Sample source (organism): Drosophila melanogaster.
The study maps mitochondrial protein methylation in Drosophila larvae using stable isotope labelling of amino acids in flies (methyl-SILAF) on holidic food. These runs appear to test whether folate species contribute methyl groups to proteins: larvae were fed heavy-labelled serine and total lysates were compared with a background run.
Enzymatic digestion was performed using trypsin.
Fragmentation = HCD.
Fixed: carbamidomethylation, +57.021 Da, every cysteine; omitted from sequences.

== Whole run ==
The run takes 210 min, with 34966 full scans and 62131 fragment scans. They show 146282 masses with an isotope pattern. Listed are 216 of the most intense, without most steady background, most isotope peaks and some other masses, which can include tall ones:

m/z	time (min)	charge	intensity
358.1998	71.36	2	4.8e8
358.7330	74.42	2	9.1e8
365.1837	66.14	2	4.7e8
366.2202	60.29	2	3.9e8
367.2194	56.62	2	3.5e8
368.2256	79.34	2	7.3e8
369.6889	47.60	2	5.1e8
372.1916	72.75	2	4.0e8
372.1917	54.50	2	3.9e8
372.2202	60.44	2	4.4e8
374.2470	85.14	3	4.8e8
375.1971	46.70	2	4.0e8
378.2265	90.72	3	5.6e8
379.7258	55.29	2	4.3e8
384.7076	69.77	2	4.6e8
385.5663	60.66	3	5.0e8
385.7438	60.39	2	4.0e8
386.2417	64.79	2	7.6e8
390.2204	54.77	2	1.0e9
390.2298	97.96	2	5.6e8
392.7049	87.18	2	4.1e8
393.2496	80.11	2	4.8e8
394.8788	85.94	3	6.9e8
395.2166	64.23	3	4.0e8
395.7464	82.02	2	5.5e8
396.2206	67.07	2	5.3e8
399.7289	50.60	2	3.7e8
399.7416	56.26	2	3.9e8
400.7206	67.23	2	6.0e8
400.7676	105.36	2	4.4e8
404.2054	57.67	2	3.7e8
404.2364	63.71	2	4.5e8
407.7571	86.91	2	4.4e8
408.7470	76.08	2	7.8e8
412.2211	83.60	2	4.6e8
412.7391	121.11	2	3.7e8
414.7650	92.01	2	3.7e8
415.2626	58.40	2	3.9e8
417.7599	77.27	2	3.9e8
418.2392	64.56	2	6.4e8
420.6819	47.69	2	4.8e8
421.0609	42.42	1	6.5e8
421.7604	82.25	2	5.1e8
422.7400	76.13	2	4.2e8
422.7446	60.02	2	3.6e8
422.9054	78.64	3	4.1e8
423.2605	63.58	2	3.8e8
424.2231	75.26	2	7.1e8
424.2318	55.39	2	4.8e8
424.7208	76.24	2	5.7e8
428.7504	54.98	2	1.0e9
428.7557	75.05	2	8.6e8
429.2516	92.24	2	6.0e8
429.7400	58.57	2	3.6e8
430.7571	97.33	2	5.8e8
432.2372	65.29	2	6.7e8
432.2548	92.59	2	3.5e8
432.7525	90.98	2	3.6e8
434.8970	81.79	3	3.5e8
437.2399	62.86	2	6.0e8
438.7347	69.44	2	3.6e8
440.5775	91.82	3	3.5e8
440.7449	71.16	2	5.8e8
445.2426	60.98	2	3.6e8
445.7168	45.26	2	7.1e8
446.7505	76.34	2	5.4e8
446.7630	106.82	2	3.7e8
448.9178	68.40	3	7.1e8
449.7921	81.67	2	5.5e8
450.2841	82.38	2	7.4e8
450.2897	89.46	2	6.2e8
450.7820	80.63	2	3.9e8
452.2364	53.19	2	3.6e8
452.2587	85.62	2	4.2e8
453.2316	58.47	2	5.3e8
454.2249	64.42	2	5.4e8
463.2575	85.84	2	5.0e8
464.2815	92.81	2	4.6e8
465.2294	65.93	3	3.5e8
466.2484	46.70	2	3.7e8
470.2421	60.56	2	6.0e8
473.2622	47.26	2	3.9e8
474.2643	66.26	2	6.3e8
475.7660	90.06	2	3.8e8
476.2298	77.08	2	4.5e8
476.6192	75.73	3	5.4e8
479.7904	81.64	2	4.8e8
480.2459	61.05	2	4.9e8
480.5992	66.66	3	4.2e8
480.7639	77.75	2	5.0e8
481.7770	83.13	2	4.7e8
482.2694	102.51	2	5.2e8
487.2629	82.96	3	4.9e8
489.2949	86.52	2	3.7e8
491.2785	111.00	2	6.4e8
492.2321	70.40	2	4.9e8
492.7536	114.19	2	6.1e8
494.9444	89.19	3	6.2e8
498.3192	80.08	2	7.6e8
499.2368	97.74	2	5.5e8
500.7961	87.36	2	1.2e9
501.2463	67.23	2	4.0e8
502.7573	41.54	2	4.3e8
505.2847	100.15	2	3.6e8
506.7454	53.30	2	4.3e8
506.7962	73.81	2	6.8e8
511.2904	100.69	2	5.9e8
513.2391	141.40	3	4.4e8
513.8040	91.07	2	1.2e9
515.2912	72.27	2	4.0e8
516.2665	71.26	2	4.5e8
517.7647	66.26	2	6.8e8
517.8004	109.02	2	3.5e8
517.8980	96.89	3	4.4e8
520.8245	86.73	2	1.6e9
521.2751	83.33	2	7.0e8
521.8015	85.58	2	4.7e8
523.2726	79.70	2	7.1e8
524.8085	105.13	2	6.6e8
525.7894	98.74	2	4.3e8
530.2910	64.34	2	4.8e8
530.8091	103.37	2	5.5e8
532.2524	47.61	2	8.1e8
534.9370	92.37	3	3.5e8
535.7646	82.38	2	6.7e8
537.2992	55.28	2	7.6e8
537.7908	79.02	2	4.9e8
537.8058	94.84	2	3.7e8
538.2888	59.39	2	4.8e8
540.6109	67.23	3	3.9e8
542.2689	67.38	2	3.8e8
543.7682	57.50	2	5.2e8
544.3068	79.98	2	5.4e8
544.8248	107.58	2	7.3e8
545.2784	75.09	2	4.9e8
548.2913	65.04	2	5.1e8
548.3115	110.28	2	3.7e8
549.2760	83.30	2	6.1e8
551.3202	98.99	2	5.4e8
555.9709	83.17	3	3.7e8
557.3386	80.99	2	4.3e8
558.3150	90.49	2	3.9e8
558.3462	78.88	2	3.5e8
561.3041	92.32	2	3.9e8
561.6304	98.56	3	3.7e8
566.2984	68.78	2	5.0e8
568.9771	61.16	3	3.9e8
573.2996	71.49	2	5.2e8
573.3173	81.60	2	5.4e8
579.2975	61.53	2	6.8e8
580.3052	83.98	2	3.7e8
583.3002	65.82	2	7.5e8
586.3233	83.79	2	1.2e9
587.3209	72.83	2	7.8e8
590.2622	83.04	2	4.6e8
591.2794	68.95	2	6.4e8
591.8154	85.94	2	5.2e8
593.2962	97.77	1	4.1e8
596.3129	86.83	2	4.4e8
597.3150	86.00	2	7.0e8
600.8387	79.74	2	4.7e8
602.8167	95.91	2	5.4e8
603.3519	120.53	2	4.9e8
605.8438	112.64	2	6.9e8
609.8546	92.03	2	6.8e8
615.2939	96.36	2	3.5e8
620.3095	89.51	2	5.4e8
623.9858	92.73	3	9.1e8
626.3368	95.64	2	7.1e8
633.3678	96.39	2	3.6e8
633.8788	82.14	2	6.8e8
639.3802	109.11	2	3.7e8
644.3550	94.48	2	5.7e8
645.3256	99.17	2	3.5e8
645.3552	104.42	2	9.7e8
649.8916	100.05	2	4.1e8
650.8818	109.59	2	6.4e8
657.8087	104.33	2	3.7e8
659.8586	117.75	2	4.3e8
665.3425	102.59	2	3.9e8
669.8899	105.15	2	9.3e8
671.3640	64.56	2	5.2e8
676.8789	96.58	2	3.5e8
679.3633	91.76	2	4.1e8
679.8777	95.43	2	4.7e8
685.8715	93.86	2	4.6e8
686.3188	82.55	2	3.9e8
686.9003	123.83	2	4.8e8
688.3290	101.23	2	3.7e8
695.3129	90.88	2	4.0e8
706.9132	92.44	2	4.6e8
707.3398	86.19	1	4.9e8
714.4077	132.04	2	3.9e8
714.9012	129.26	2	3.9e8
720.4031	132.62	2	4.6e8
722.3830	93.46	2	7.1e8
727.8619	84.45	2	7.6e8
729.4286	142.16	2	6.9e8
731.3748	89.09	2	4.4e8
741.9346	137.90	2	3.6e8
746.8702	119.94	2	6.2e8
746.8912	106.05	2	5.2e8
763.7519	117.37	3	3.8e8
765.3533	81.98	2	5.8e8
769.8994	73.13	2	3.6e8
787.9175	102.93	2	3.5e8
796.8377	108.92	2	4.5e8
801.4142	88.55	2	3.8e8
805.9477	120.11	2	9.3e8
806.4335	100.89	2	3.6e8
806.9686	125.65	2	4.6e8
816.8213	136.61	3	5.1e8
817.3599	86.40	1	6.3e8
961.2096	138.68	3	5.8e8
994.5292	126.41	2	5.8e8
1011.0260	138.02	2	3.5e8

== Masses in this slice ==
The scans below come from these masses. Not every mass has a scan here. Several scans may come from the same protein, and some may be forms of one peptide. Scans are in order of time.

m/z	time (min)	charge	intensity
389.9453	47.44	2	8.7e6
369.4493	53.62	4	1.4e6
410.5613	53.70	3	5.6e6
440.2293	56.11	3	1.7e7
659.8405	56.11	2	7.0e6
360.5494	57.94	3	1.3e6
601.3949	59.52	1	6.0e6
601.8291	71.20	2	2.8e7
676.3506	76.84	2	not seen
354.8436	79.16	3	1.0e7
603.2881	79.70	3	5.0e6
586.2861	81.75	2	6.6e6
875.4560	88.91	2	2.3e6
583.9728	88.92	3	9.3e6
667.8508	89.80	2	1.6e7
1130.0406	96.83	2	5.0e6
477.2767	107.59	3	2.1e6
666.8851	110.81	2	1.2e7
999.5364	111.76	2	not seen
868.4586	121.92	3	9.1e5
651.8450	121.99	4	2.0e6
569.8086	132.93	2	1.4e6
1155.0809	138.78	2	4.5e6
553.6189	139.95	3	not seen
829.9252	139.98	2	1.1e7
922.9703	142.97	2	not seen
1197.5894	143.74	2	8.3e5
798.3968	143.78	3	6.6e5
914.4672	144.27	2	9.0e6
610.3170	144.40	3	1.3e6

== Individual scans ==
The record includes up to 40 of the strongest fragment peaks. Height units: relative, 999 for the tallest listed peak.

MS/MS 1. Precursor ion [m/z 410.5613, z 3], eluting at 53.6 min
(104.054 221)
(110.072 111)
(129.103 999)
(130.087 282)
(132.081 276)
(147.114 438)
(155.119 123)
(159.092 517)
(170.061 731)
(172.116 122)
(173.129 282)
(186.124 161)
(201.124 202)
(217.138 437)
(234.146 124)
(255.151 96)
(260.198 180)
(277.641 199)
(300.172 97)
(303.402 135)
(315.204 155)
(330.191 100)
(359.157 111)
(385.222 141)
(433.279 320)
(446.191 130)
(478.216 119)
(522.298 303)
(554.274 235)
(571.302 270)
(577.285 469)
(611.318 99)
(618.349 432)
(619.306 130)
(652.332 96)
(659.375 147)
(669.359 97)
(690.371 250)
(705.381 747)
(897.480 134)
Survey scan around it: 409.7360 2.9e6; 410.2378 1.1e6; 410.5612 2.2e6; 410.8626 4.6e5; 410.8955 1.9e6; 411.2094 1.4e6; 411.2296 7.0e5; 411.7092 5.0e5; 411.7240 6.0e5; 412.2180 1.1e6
Sequence: WLRDPETGKK
Match confidence: very high, 99%
Could also be: -
Protein: Probable cytochrome P450 12d1 proximal, mitochondrial (Cyp12d1-p, P82712) (or a close relative)
Interpreted peaks:
y1 147.114
y4 433.279
y6 659.375
y6++ 330.191
y9++ 522.298
b2 300.172
b4 571.302
y1-H2O 129.103
y1-NH3 130.087
y3-NH3 315.204
b4-NH3 554.274
b4-NH3++ 277.641
internal LRD 385.222
W immonium 159.092

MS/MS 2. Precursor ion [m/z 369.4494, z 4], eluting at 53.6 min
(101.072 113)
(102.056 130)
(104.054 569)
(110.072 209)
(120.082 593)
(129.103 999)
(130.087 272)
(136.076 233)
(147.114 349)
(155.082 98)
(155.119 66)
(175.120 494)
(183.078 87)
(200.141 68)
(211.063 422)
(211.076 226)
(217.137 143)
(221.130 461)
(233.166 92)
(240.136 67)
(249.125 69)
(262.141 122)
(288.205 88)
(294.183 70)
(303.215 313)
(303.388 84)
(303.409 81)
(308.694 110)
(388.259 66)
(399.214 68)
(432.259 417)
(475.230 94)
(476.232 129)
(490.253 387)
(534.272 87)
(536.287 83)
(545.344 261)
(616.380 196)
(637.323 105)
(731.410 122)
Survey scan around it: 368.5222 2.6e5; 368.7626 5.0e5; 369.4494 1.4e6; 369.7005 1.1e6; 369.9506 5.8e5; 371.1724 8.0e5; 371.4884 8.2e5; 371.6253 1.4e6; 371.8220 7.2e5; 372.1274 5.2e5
Sequence: MLKENQDALEKR
Match confidence: very high, 99%
Could also be: -
Protein: Probable cytochrome P450 12d1 proximal, mitochondrial (Cyp12d1-p, P82712) (or a close relative)
Interpreted peaks:
y1 175.120
y2 303.215
y3 432.259
y4 545.344
y5 616.380
y5++ 308.694
y6 731.410
a2 217.137
Q immonium 101.072
E immonium 102.056
M immonium 104.054

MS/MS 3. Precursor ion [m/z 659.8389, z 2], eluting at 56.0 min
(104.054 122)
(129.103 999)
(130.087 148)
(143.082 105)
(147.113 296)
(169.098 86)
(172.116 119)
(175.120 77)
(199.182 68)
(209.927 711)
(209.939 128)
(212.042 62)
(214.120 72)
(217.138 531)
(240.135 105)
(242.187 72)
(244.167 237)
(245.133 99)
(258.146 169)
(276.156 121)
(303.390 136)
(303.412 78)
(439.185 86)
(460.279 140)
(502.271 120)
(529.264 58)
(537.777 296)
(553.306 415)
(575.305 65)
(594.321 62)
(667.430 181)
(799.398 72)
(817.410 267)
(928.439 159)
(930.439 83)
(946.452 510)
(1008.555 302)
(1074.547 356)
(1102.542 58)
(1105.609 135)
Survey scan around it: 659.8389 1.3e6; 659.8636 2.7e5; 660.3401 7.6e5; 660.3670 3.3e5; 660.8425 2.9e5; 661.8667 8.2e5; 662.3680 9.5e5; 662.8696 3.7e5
Against scan 2, this peptide measures about 156.11 Da lighter. Moved by the same mass: that scan's y2 to 147.113 (y1 here), y3 to 276.156 (y2 here), y5 to 460.279 (y4 here), y6 to 575.305 (y5 here).
Sequence: MLKENQDALEK
Match confidence: very high, 99%
Could also be: -
Protein: Probable cytochrome P450 12d1 proximal, mitochondrial (Cyp12d1-p, P82712) (or a close relative)
Interpreted peaks:
y1 147.113
y2 276.156
y4 460.279
y5 575.305
y7 817.410
y8 946.452
y9 1074.547
y9++ 537.777
y10++ 594.321
b2 245.133
b4 502.271
b8 930.439
y1-H2O 129.103
y1-NH3 130.087
y2-H2O 258.146
y7-H2O 799.398
y8-H2O 928.439
y9-NH3++ 529.264
a2 217.138
internal LK 242.187
M immonium 104.054

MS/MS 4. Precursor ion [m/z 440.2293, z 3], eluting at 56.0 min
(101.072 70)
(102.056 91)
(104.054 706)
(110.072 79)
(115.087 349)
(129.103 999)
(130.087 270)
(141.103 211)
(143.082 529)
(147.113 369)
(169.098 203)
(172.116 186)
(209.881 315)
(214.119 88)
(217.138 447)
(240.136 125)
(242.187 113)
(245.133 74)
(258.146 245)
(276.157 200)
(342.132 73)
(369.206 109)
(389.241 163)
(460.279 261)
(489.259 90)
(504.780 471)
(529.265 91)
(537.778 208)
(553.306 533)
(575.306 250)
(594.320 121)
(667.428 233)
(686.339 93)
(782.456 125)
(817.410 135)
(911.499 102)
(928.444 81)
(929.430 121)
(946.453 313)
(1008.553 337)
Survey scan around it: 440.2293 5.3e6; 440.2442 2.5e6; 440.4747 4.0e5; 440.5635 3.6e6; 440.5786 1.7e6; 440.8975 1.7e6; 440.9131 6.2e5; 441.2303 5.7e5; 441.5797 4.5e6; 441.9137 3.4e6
Same neutral mass as scan 3, in a different charge state and at about the same time. Shared peaks include that scan's y1, y2, y4, y5, y7, y8, y9++ and y10++.
Sequence: MLKENQDALEK
Match confidence: very high, 99%
Could also be: -
Protein: Probable cytochrome P450 12d1 proximal, mitochondrial (Cyp12d1-p, P82712) (or a close relative)
Interpreted peaks:
y1 147.113
y2 276.157
y3 389.241
y4 460.279
y5 575.306
y7 817.410
y8 946.453
y9++ 537.778
y10++ 594.320
b2 245.133
y1-H2O 129.103
y1-NH3 130.087
y2-H2O 258.146
y6-NH3 686.339
y8-H2O 928.444
y8-NH3 929.430
y9-NH3++ 529.265
a2 217.138
internal LK 242.187
Q immonium 101.072
E immonium 102.056
M immonium 104.054

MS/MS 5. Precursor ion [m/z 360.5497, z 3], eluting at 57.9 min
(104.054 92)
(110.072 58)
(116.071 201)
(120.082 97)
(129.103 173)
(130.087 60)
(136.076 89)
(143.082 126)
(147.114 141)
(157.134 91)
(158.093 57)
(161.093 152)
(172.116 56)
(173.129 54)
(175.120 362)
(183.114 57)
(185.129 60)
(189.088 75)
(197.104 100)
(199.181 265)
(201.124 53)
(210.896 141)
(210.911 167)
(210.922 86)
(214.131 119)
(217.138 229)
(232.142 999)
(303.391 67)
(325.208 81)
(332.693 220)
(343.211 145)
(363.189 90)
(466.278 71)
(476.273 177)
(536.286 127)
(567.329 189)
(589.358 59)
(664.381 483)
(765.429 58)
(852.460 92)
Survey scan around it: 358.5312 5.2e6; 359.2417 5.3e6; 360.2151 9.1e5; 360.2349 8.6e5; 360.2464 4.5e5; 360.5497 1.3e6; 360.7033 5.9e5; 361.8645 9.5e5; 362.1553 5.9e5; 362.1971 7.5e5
Sequence: IISTPTYRK at M+1
Match confidence: very high, 99%
Could also be: -
Protein: Probable cytochrome P450 12d1 proximal, mitochondrial (Cyp12d1-p, P82712) (or a close relative)
Interpreted peaks:
y1 147.114
y3 466.278
y4 567.329
y5 664.381
y5++ 332.693
y6 765.429
y7 852.460
y1-H2O 129.103
y1-NH3 130.087
a2 199.181
Y immonium 136.076

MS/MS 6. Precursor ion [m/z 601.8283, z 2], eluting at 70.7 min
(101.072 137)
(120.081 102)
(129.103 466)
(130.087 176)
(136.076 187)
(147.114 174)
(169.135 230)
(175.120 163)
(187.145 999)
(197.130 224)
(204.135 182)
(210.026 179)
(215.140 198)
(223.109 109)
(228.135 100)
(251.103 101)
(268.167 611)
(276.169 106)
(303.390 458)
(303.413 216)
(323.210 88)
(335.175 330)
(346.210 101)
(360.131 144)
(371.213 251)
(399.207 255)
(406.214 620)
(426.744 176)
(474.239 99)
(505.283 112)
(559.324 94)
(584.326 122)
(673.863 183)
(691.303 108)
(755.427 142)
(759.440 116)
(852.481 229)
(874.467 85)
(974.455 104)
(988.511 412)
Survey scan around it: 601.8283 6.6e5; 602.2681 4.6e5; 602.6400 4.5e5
Sequence: TLNDSLNVAQK
Match confidence: very high, 99%
Could also be: -
Protein: Probable cytochrome P450 12d1 proximal, mitochondrial (Cyp12d1-p, P82712)
Interpreted peaks:
y1 147.114
y3 346.210
y5 559.324
y7 759.440
y8 874.467
y9 988.511
b2 215.140
y1-H2O 129.103
y1-NH3 130.087
b2-H2O 197.130
a2 187.145
Q immonium 101.072

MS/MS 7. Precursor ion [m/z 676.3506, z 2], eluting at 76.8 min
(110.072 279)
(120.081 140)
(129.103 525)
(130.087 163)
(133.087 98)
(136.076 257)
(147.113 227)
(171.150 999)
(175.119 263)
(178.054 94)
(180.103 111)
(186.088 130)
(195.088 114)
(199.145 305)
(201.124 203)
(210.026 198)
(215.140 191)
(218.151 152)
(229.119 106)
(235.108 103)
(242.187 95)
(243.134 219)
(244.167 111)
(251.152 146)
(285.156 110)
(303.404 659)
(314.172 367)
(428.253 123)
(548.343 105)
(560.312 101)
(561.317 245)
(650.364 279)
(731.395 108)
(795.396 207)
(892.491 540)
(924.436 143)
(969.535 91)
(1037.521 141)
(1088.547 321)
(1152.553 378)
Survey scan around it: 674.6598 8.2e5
Sequence: VVDLEM[Oxidation]ETTVAK at M+1
Match confidence: very high, 99%
Could also be: -
Protein: Probable cytochrome P450 12d1 proximal, mitochondrial (Cyp12d1-p, P82712) (or a close relative)
Interpreted peaks:
y1 147.113
y2 218.151
y7 795.396
y8 924.436
y9 1037.521
y10 1152.553
b2 199.145
b3 314.172
y1-H2O 129.103
y1-NH3 130.087
y2-NH3 201.124
y7-CH4SO 731.395
y10-CH4SO 1088.547
a2 171.150

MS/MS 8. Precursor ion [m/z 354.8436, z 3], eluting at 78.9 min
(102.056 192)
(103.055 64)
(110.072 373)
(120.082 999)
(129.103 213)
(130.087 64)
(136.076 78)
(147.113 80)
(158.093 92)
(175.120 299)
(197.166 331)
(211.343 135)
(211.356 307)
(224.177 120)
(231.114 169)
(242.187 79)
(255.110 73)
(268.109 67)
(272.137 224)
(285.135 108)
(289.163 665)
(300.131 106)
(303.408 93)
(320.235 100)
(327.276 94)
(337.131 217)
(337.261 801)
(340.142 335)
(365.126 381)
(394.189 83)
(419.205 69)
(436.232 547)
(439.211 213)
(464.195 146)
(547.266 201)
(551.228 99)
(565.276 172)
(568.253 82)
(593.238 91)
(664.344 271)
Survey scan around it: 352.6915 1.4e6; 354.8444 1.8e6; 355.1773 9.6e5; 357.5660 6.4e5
Sequence: NFHVEFNR
Match confidence: very high, 99%
Could also be: -
Protein: Probable cytochrome P450 12d1 proximal, mitochondrial (Cyp12d1-p, P82712) (or a close relative)
Interpreted peaks:
y1 175.120
y2 289.163
y3 436.232
y4 565.276
y5 664.344
y1-NH3 158.093
y2-NH3 272.137
y3-NH3 419.205
y4-H2O 547.266
internal FH 285.135
E immonium 102.056
H immonium 110.072
F immonium 120.082

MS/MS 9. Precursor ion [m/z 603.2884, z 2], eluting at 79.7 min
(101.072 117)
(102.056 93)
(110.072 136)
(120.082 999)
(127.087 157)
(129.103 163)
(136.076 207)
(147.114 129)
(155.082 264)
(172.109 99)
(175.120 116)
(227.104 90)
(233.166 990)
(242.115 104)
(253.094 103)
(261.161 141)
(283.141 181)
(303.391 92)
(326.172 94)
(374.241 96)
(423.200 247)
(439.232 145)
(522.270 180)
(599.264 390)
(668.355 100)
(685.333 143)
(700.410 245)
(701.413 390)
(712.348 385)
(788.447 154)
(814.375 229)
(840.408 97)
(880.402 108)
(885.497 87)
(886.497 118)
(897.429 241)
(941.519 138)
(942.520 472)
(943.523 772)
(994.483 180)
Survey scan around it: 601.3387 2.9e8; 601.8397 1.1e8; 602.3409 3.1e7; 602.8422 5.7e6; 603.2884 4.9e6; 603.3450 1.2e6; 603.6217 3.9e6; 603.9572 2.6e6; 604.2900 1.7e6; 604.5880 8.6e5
Sequence: none found

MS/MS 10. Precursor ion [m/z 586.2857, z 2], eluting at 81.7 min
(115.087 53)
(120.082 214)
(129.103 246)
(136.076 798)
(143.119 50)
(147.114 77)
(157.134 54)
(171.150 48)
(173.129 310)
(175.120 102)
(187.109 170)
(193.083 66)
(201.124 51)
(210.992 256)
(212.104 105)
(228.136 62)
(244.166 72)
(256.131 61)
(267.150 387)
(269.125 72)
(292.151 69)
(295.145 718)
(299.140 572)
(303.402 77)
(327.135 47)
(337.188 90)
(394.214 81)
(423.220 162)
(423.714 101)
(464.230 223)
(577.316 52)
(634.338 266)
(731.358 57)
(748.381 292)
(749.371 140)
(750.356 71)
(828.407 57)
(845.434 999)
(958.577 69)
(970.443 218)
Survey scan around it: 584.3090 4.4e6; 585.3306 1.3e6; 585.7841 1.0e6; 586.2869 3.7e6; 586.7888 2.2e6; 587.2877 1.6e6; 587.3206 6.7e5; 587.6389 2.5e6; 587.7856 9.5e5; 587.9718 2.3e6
Sequence: YYPNGLGTMR
Match confidence: very high, 99%
Could also be: -
Protein: Probable cytochrome P450 12d1 proximal, mitochondrial (Cyp12d1-p, P82712)
Interpreted peaks:
y1 175.120
y4 464.230
y5 577.316
y6 634.338
y7 748.381
y8 845.434
y8++ 423.220
b2 327.135
y7-NH3 731.358
y8-NH3 828.407
a2 299.140
internal PN 212.104
internal GLG 228.136
internal PNG 269.125
Y immonium 136.076

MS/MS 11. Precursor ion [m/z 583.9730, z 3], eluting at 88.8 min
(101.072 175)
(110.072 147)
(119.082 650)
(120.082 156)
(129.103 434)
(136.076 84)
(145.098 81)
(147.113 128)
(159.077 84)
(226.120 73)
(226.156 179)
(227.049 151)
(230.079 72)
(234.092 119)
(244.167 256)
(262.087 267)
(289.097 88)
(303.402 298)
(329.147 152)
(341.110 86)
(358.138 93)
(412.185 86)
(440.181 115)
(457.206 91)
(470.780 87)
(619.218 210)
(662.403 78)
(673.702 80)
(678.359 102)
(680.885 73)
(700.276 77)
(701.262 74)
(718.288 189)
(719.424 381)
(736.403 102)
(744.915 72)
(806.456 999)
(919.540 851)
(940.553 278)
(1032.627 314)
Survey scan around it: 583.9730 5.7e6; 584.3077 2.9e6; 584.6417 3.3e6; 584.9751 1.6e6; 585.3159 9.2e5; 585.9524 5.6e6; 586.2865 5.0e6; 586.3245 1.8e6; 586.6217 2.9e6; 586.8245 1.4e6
Sequence: TCQNDVILSGYRVPK
Match confidence: very high, 99%
Could also be: -
Protein: Probable cytochrome P450 12d1 proximal, mitochondrial (Cyp12d1-p, P82712) (or a close relative)
Interpreted peaks:
y1 147.113
y2 244.167
y5 662.403
y6 719.424
y7 806.456
y8 919.540
y9 1032.627
y12++ 680.885
y13++ 744.915
b2 262.087
b5 619.218
b6 718.288
y1-H2O 129.103
y2-H2O 226.156
y13-NH3++ 736.403
b6-H2O 700.276
b6-NH3 701.262
a2 234.092
internal ND 230.079
internal CQ 289.097
internal NDV 329.147
internal QND 358.138
internal QNDV 457.206
Q immonium 101.072
Y immonium 136.076

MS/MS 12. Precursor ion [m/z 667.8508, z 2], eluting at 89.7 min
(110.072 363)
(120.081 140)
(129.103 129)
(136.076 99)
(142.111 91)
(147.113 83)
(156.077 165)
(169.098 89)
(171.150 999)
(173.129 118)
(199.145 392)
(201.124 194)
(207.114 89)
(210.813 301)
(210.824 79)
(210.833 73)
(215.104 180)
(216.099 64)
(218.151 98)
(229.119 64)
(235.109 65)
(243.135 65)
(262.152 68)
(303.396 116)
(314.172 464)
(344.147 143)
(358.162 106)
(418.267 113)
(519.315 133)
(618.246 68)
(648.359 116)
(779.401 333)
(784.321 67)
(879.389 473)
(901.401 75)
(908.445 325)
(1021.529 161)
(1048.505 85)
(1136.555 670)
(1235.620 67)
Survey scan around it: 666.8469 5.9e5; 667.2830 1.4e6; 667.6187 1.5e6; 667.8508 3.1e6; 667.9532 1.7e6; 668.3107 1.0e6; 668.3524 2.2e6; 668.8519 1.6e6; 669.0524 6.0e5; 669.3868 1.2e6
Sequence: VVDLEMETTVAK
Match confidence: very high, 99%
Could also be: -
Protein: Probable cytochrome P450 12d1 proximal, mitochondrial (Cyp12d1-p, P82712) (or a close relative)
Interpreted peaks:
y1 147.113
y2 218.151
y4 418.267
y5 519.315
y6 648.359
y7 779.401
y8 908.445
y9 1021.529
y10 1136.555
y11 1235.620
b2 199.145
b3 314.172
y1-H2O 129.103
y2-NH3 201.124
a2 171.150
internal VD 215.104
internal DL 229.119
internal LE 243.135
internal DLE 358.162

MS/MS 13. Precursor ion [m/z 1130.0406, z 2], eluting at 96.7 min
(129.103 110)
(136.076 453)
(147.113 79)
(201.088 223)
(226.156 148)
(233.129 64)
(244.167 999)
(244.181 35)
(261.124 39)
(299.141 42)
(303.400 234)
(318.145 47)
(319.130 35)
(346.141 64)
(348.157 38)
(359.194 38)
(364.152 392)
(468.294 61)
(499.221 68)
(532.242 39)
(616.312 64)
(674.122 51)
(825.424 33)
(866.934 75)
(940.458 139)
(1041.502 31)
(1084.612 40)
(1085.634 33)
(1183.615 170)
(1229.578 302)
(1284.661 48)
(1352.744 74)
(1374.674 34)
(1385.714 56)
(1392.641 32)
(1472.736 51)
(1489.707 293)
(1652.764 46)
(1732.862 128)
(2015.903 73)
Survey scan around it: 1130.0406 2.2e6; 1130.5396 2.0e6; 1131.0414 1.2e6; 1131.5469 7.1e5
Sequence: no peptide assigned

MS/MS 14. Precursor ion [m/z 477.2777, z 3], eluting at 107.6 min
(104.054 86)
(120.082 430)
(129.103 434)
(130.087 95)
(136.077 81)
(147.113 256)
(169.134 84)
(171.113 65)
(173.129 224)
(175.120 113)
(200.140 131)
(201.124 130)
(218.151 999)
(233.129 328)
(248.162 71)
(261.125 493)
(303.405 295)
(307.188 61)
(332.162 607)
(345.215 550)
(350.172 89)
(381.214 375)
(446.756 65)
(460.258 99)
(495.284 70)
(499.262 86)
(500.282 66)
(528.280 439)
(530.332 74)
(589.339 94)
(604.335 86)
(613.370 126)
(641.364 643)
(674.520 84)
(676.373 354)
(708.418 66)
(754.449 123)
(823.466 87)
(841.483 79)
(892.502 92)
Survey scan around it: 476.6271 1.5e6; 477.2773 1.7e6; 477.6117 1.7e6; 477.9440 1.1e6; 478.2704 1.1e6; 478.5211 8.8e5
Sequence: LREELLSIMPTK
Match confidence: very high, 99%
Could also be: -
Protein: Probable cytochrome P450 12d1 proximal, mitochondrial (Cyp12d1-p, P82712) (or a close relative)
Interpreted peaks:
y1 147.113
y2 248.162
y3 345.215
y5 589.339
y6 676.373
b4 528.280
b5 641.364
b6 754.449
b7 841.483
y1-H2O 129.103
y1-NH3 130.087
b7-H2O 823.466
a4 500.282
a5 613.370
M immonium 104.054

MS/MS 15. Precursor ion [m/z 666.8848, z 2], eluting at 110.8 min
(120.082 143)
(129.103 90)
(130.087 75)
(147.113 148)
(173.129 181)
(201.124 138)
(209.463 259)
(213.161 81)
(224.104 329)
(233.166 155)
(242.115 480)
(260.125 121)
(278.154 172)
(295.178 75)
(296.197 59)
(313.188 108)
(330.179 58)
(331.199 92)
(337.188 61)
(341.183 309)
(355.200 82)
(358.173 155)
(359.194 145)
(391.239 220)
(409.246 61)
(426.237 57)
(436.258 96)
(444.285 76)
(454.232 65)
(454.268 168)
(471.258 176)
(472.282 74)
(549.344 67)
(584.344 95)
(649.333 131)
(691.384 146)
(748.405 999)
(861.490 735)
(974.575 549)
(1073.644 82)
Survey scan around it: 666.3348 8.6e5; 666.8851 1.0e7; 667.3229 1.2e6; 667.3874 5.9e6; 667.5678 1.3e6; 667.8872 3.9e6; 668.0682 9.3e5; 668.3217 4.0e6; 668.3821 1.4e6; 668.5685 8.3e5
Sequence: GTTVLLGSNVLMK
Match confidence: very high, 99%
Could also be: -
Protein: Probable cytochrome P450 12d1 proximal, mitochondrial (Cyp12d1-p, P82712) (or a close relative)
Interpreted peaks:
y1 147.113
y2 278.154
y3 391.239
y6 691.384
y7 748.405
y8 861.490
y9 974.575
y10 1073.644
b3 260.125
b4 359.194
b5 472.282
y1-H2O 129.103
y1-NH3 130.087
y6-H2O++ 337.188
b3-H2O 242.115
b4-H2O 341.183
b5-H2O 454.268
a4 331.199
a5 444.285
internal TV-CO 173.129
internal TV 201.124
internal VL 213.161
internal GSNV 358.173

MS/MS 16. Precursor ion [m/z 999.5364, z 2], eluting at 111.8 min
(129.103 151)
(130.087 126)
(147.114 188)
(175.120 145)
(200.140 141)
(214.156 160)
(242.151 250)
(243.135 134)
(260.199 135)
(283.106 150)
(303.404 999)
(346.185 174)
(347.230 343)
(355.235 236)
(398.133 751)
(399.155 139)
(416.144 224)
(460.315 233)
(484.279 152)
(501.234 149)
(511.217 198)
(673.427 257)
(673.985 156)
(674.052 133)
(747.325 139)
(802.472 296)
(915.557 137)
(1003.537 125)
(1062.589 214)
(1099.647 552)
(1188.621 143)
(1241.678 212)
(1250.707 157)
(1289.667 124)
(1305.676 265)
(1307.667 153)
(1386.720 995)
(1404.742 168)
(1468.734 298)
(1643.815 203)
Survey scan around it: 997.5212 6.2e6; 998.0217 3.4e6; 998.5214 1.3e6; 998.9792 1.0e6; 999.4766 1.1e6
Sequence: QLIEQPTGQSINVIMGGGR
Match confidence: high, 90%
Could also be: -
Protein: alkaline phosphatase (CG16771, A8E6R0)
Interpreted peaks:
y1 175.120
y4 346.185
y10 1003.537
y12 1188.621
y13 1289.667
y14 1386.720
y16 1643.815
b2 242.151
b3 355.235
b4 484.279
a2 214.156

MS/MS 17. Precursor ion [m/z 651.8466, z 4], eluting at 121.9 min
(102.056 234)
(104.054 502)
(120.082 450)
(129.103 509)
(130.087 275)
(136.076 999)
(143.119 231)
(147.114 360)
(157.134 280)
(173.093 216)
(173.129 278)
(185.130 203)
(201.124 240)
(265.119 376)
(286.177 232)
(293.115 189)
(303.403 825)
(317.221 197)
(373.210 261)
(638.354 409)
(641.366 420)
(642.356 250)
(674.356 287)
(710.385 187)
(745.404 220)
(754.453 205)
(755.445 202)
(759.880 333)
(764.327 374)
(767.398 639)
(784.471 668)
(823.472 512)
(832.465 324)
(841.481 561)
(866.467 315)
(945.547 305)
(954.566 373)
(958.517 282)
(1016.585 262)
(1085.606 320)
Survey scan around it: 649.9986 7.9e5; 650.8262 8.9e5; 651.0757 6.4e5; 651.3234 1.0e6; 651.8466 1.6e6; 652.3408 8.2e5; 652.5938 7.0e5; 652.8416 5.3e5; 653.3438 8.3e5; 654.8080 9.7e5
Sequence: LREELLSIMPTKDSLLNEENMK at M+1
Match confidence: high, 90%
Could also be: -
Protein: Probable cytochrome P450 12d1 proximal, mitochondrial (Cyp12d1-p, P82712) (or a close relative)
Interpreted peaks:
y1 147.114
y6 764.327
y13++ 759.880
b5 641.366
b6 754.453
b7 841.481
b8 954.566
b9 1085.606
b11++ 642.356
y1-H2O 129.103
y1-NH3 130.087
b7-H2O 823.472
E immonium 102.056
M immonium 104.054

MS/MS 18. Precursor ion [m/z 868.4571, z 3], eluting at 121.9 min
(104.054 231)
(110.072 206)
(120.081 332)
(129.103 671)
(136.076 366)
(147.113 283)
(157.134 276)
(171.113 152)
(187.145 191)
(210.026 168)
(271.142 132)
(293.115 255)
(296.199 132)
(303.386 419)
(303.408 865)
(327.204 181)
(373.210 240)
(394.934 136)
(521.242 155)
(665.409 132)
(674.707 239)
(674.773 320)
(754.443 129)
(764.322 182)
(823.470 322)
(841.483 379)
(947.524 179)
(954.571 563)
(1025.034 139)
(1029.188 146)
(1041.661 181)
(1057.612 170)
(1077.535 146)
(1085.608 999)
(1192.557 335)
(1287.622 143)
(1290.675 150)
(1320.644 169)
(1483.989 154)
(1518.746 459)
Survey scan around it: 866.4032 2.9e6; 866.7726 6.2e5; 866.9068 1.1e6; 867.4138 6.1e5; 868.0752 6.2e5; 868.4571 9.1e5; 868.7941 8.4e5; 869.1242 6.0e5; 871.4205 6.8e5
Compared with scan 14, this peptide measures about 1173.54 Da heavier. Shared peaks include scan 14's b6, b7 and y1. Moved by the same mass: scan 14's y3 to 1518.746 (y13 here).
Sequence: LREELLSIMPTKDSLLNEENMK
Match confidence: high, 90%
Could also be: -
Protein: Probable cytochrome P450 12d1 proximal, mitochondrial (Cyp12d1-p, P82712) (or a close relative)
Interpreted peaks:
y1 147.113
y4 521.242
y6 764.322
y9 1077.535
y10 1192.557
y11 1320.644
y13 1518.746
b6 754.443
b7 841.483
b8 954.571
b9 1085.608
y1-H2O 129.103
b7-H2O 823.470
a9 1057.612
internal PTK 327.204
M immonium 104.054

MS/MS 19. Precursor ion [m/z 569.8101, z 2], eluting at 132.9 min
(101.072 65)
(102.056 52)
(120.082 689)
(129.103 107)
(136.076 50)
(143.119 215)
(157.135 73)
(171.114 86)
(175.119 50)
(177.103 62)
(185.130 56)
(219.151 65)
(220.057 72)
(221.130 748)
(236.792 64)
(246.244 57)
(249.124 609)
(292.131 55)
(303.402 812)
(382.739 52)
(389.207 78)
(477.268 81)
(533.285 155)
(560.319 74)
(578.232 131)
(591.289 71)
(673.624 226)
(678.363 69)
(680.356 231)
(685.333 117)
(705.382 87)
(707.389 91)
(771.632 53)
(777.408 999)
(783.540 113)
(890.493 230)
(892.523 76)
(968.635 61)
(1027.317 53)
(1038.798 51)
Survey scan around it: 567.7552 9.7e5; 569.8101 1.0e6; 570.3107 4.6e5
Sequence: TFLPFGFGPR
Match confidence: very high, 99%
Could also be: -
Protein: Probable cytochrome P450 12d1 proximal, mitochondrial (Cyp12d1-p, P82712) (or a close relative)
Interpreted peaks:
y1 175.119
y5 533.285
y6 680.356
y7 777.408
y7++ 389.207
y8 890.493
b2 249.124
a2 221.130
F immonium 120.082

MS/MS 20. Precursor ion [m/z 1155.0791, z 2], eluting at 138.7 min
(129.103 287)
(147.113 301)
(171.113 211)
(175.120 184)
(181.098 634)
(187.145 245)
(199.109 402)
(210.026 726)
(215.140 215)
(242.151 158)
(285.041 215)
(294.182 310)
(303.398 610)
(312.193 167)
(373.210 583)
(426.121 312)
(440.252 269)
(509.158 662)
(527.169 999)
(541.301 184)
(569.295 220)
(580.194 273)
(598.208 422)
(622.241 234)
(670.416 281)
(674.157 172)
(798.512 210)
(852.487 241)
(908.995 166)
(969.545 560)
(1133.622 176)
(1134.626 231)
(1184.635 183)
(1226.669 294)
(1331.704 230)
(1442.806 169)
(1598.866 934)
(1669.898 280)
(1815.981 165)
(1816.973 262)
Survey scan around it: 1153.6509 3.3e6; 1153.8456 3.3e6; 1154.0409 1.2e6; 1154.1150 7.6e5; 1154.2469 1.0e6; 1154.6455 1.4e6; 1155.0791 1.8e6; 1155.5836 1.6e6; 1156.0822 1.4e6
Sequence: no peptide assigned

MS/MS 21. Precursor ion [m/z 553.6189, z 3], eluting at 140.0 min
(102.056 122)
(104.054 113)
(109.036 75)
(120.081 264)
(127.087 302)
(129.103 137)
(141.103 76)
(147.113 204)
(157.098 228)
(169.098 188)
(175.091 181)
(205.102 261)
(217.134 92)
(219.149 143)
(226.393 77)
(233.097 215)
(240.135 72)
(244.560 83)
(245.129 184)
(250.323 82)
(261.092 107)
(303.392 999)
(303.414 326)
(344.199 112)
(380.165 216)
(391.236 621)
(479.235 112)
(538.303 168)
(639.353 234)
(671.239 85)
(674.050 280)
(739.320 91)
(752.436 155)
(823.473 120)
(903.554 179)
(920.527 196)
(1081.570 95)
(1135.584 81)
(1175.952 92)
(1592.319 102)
Sequence: TMFVMEPAITFPFK
Match confidence: very high, 99%
Could also be: -
Protein: Probable cytochrome P450 12d1 proximal, mitochondrial (Cyp12d1-p, P82712)
Interpreted peaks:
y1 147.113
y3 391.236
y4 538.303
y5 639.353
y6 752.436
y7 823.473
y8 920.527
b2 233.097
b3 380.165
b4 479.235
b6 739.320
y1-H2O 129.103
a2 205.102
E immonium 102.056
M immonium 104.054
F immonium 120.081

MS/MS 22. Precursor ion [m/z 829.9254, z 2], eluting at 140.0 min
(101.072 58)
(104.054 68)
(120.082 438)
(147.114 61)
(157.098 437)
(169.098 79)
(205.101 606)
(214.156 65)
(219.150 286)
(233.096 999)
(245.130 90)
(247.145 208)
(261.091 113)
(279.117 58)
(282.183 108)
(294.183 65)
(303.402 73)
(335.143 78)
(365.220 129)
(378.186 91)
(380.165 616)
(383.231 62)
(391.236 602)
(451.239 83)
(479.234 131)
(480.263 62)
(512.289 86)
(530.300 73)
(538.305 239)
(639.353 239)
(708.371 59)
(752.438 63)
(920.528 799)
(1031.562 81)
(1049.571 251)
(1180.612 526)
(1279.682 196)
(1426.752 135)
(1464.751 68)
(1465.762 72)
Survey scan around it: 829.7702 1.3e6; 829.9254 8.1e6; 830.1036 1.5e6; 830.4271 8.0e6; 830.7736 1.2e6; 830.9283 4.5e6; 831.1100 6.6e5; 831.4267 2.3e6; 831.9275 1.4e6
The same neutral mass as scan 21, at another charge and at about the same time. The peaks in common include that scan's b3, b4, y1, y3, y4, y5, y6 and y8.
Sequence: TMFVMEPAITFPFK
Match confidence: very high, 99%
Could also be: -
Protein: Probable cytochrome P450 12d1 proximal, mitochondrial (Cyp12d1-p, P82712)
Interpreted peaks:
y1 147.114
y2 294.183
y3 391.236
y4 538.305
y5 639.353
y6 752.438
y8 920.528
y9 1049.571
y10 1180.612
y11 1279.682
y12 1426.752
b2 233.096
b3 380.165
b4 479.234
y9-H2O 1031.562
a2 205.101
a4 451.239
internal PA 169.098
internal FV-CO 219.150
internal FP 245.130
internal FV 247.145
internal ME 261.091
internal MF 279.117
internal PAI 282.183
internal MFV 378.186
internal PAIT 383.231
internal PAITF 530.300
M immonium 104.054
F immonium 120.082

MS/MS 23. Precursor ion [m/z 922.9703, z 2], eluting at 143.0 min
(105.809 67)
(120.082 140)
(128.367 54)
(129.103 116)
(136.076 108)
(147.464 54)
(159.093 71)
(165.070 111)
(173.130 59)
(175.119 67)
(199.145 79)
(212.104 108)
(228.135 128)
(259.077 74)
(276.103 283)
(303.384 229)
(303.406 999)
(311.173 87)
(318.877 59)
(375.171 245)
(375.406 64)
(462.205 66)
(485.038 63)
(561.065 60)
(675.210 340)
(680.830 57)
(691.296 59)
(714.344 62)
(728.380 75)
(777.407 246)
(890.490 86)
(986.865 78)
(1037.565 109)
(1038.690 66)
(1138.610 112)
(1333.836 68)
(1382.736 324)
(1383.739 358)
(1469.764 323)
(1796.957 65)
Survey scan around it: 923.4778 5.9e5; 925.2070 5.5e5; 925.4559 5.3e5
Sequence: M[Oxidation]QVSPFTFLPFGFGPR at M+1
Match confidence: very high, 99%
Could also be: -
Protein: Probable cytochrome P450 12d1 proximal, mitochondrial (Cyp12d1-p, P82712) (or a close relative)
Interpreted peaks:
y1 175.119
y7 777.407
y8 890.490
y9 1037.565
y10 1138.610
y12 1382.736
y13 1469.764
b2 276.103
b3 375.171
b4 462.205
b2-CH4SO 212.104
b2-NH3 259.077
b3-CH4SO 311.173
F immonium 120.082
y12 isotope 1383.739

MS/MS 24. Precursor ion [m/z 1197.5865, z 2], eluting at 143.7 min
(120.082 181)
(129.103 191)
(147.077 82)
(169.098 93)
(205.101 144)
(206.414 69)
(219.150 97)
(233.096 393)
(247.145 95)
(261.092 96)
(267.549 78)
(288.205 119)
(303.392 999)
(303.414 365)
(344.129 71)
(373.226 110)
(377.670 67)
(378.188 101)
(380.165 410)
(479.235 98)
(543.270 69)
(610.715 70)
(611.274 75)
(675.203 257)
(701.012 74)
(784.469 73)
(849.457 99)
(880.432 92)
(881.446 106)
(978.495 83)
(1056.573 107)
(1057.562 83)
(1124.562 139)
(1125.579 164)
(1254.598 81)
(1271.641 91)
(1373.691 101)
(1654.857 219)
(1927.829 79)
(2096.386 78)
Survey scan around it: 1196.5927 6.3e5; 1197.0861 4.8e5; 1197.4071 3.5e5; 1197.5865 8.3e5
Sequence: TMFVMEPAITFPFKFTDIEQ at M+2
Match confidence: high, 90%
Could also be: -
Protein: Probable cytochrome P450 12d1 proximal, mitochondrial (Cyp12d1-p, P82712)
Interpreted peaks:
y1 147.077
y9 1124.562
y10 1271.641
b2 233.096
b3 380.165
b4 479.235
y10-NH3 1254.598
a2 205.101
internal PFK 373.226
internal MFV 378.188
F immonium 120.082

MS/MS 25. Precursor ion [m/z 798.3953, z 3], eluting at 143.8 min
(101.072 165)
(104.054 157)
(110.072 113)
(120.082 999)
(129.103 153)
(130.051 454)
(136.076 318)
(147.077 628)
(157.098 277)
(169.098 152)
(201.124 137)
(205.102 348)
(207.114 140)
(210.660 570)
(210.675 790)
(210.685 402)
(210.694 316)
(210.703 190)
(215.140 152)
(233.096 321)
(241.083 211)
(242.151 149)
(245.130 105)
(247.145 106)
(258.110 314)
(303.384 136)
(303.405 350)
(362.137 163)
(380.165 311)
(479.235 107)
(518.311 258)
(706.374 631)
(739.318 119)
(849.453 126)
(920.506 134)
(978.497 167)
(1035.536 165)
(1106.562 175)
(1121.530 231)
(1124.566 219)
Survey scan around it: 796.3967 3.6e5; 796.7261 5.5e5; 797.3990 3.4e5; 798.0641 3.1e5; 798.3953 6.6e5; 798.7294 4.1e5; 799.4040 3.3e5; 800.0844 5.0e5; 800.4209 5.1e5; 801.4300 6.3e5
Sequence: TMFVMEPAITFPFKFTDIEQ at M+1
Match confidence: high, 90%
Could also be: -
Protein: Probable cytochrome P450 12d1 proximal, mitochondrial (Cyp12d1-p, P82712)
Interpreted peaks:
y1 147.077
y9 1124.566
b2 233.096
b3 380.165
b4 479.235
b6 739.318
y1-NH3 130.051
y2-H2O 258.110
y9-H2O 1106.562
a2 205.102
internal PA 169.098
internal IT 215.140
internal FP 245.130
internal FV 247.145
Q immonium 101.072
M immonium 104.054
F immonium 120.082

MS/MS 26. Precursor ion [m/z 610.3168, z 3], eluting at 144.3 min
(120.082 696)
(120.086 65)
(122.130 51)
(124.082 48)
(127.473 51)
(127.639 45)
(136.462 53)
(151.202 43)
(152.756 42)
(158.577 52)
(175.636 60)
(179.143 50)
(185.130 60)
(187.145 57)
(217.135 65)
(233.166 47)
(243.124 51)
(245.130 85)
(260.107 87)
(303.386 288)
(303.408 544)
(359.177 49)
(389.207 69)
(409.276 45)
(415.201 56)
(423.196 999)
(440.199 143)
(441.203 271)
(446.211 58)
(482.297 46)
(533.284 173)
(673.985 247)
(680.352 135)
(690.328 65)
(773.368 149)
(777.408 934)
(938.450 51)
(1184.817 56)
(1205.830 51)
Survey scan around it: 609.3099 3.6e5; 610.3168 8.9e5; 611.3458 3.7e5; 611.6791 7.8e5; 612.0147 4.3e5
Sequence: MQVSPFTFLPFGFGPR at M+1
Match confidence: very high, 99%
Could also be: -
Protein: Probable cytochrome P450 12d1 proximal, mitochondrial (Cyp12d1-p, P82712) (or a close relative)
Interpreted peaks:
y5 533.284
y6 680.352
y7 777.408
y7++ 389.207
b2 260.107
b3 359.177
b4 446.211
b6 690.328
b8 938.450
b7-H2O 773.368
internal PF-CO 217.135
internal PF 245.130
F immonium 120.082

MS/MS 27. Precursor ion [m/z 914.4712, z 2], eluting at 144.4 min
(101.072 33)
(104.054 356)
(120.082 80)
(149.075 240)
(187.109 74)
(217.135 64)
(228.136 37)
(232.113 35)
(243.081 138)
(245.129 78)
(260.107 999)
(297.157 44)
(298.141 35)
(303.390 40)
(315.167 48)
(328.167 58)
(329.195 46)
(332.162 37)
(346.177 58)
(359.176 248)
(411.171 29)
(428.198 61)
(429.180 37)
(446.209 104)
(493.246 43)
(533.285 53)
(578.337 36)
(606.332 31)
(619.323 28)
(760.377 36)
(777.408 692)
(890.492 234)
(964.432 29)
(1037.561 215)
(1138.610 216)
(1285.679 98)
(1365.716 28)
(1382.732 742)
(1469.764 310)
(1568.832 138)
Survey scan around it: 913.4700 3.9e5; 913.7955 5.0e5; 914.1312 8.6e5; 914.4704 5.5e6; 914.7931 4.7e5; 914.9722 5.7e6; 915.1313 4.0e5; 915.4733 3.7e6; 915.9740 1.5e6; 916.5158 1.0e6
Against scan 19, this peptide measures about 689.32 Da heavier. The peaks in common include that scan's y5, y7 and y8.
Sequence: MQVSPFTFLPFGFGPR
Match confidence: very high, 99%
Could also be: -
Protein: Probable cytochrome P450 12d1 proximal, mitochondrial (Cyp12d1-p, P82712) (or a close relative)
Interpreted peaks:
y3 329.195
y5 533.285
y7 777.408
y8 890.492
y9 1037.561
y10 1138.610
y11 1285.679
y12 1382.732
y13 1469.764
y14 1568.832
b2 260.107
b3 359.176
b4 446.209
y7-NH3 760.377
y12-NH3 1365.716
b2-NH3 243.081
b4-H2O 428.198
b4-NH3 429.180
a2 232.113
internal VS 187.109
internal PF-CO 217.135
internal QV 228.136
internal PF 245.129
internal QVS-H2O 297.157
internal QVS 315.167
internal PFT-H2O 328.167
internal SPF 332.162
internal PFT 346.177
internal PFTF 493.246
internal PFTFL 606.332
Q immonium 101.072
M immonium 104.054
F immonium 120.082

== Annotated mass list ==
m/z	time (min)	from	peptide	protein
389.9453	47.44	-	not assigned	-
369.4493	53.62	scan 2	MLKENQDALEKR	Cyp12d1-p (or a close relative)
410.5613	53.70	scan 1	WLRDPETGKK	Cyp12d1-p (or a close relative)
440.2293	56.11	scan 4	MLKENQDALEK	Cyp12d1-p (or a close relative)
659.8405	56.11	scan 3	MLKENQDALEK	Cyp12d1-p (or a close relative)
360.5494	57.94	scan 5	IISTPTYRK at M+1	Cyp12d1-p (or a close relative)
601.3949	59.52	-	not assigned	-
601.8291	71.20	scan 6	TLNDSLNVAQK	Cyp12d1-p
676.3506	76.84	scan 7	VVDLEM[Oxidation]ETTVAK at M+1	Cyp12d1-p (or a close relative)
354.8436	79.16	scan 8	NFHVEFNR	Cyp12d1-p (or a close relative)
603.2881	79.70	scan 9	not assigned	-
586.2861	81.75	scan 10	YYPNGLGTMR	Cyp12d1-p
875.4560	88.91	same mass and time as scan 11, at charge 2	TCQNDVILSGYRVPK	Cyp12d1-p (or a close relative)
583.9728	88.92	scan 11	TCQNDVILSGYRVPK	Cyp12d1-p (or a close relative)
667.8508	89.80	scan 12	VVDLEMETTVAK	Cyp12d1-p (or a close relative)
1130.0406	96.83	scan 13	not assigned	-
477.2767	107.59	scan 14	LREELLSIMPTK	Cyp12d1-p (or a close relative)
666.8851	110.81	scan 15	GTTVLLGSNVLMK	Cyp12d1-p (or a close relative)
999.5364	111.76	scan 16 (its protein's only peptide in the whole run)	QLIEQPTGQSINVIMGGGR	alkaline phosphatase (A8E6R0) (rests on one peptide)
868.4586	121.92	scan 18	LREELLSIMPTKDSLLNEENMK	Cyp12d1-p (or a close relative)
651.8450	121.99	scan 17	LREELLSIMPTKDSLLNEENMK at M+1	Cyp12d1-p (or a close relative)
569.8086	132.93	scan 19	TFLPFGFGPR	Cyp12d1-p (or a close relative)
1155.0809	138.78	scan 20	not assigned	-
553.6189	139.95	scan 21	TMFVMEPAITFPFK	Cyp12d1-p
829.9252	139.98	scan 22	TMFVMEPAITFPFK	Cyp12d1-p
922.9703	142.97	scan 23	M[Oxidation]QVSPFTFLPFGFGPR at M+1	Cyp12d1-p (or a close relative)
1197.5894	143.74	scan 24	TMFVMEPAITFPFKFTDIEQ at M+2	Cyp12d1-p
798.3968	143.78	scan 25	TMFVMEPAITFPFKFTDIEQ at M+1	Cyp12d1-p
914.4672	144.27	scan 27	MQVSPFTFLPFGFGPR	Cyp12d1-p (or a close relative)
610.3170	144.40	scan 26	MQVSPFTFLPFGFGPR at M+1	Cyp12d1-p (or a close relative)

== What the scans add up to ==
- Scans 1, 2, 3, 4, 5, 6, 7, 8, 10, 11, 12, 14, 15, 17, 18, 19, 21, 22, 23, 24, 25, 26 and 27: 16 peptides of Probable cytochrome P450 12d1 proximal, mitochondrial (Cyp12d1-p, P82712). These scans cover residues 257-265, 269-291, 351-372, 387-424, 440-465, 472-483, 487-494 and 502-521 of its 521 residues. 12 of the peptides could also come from a close relative.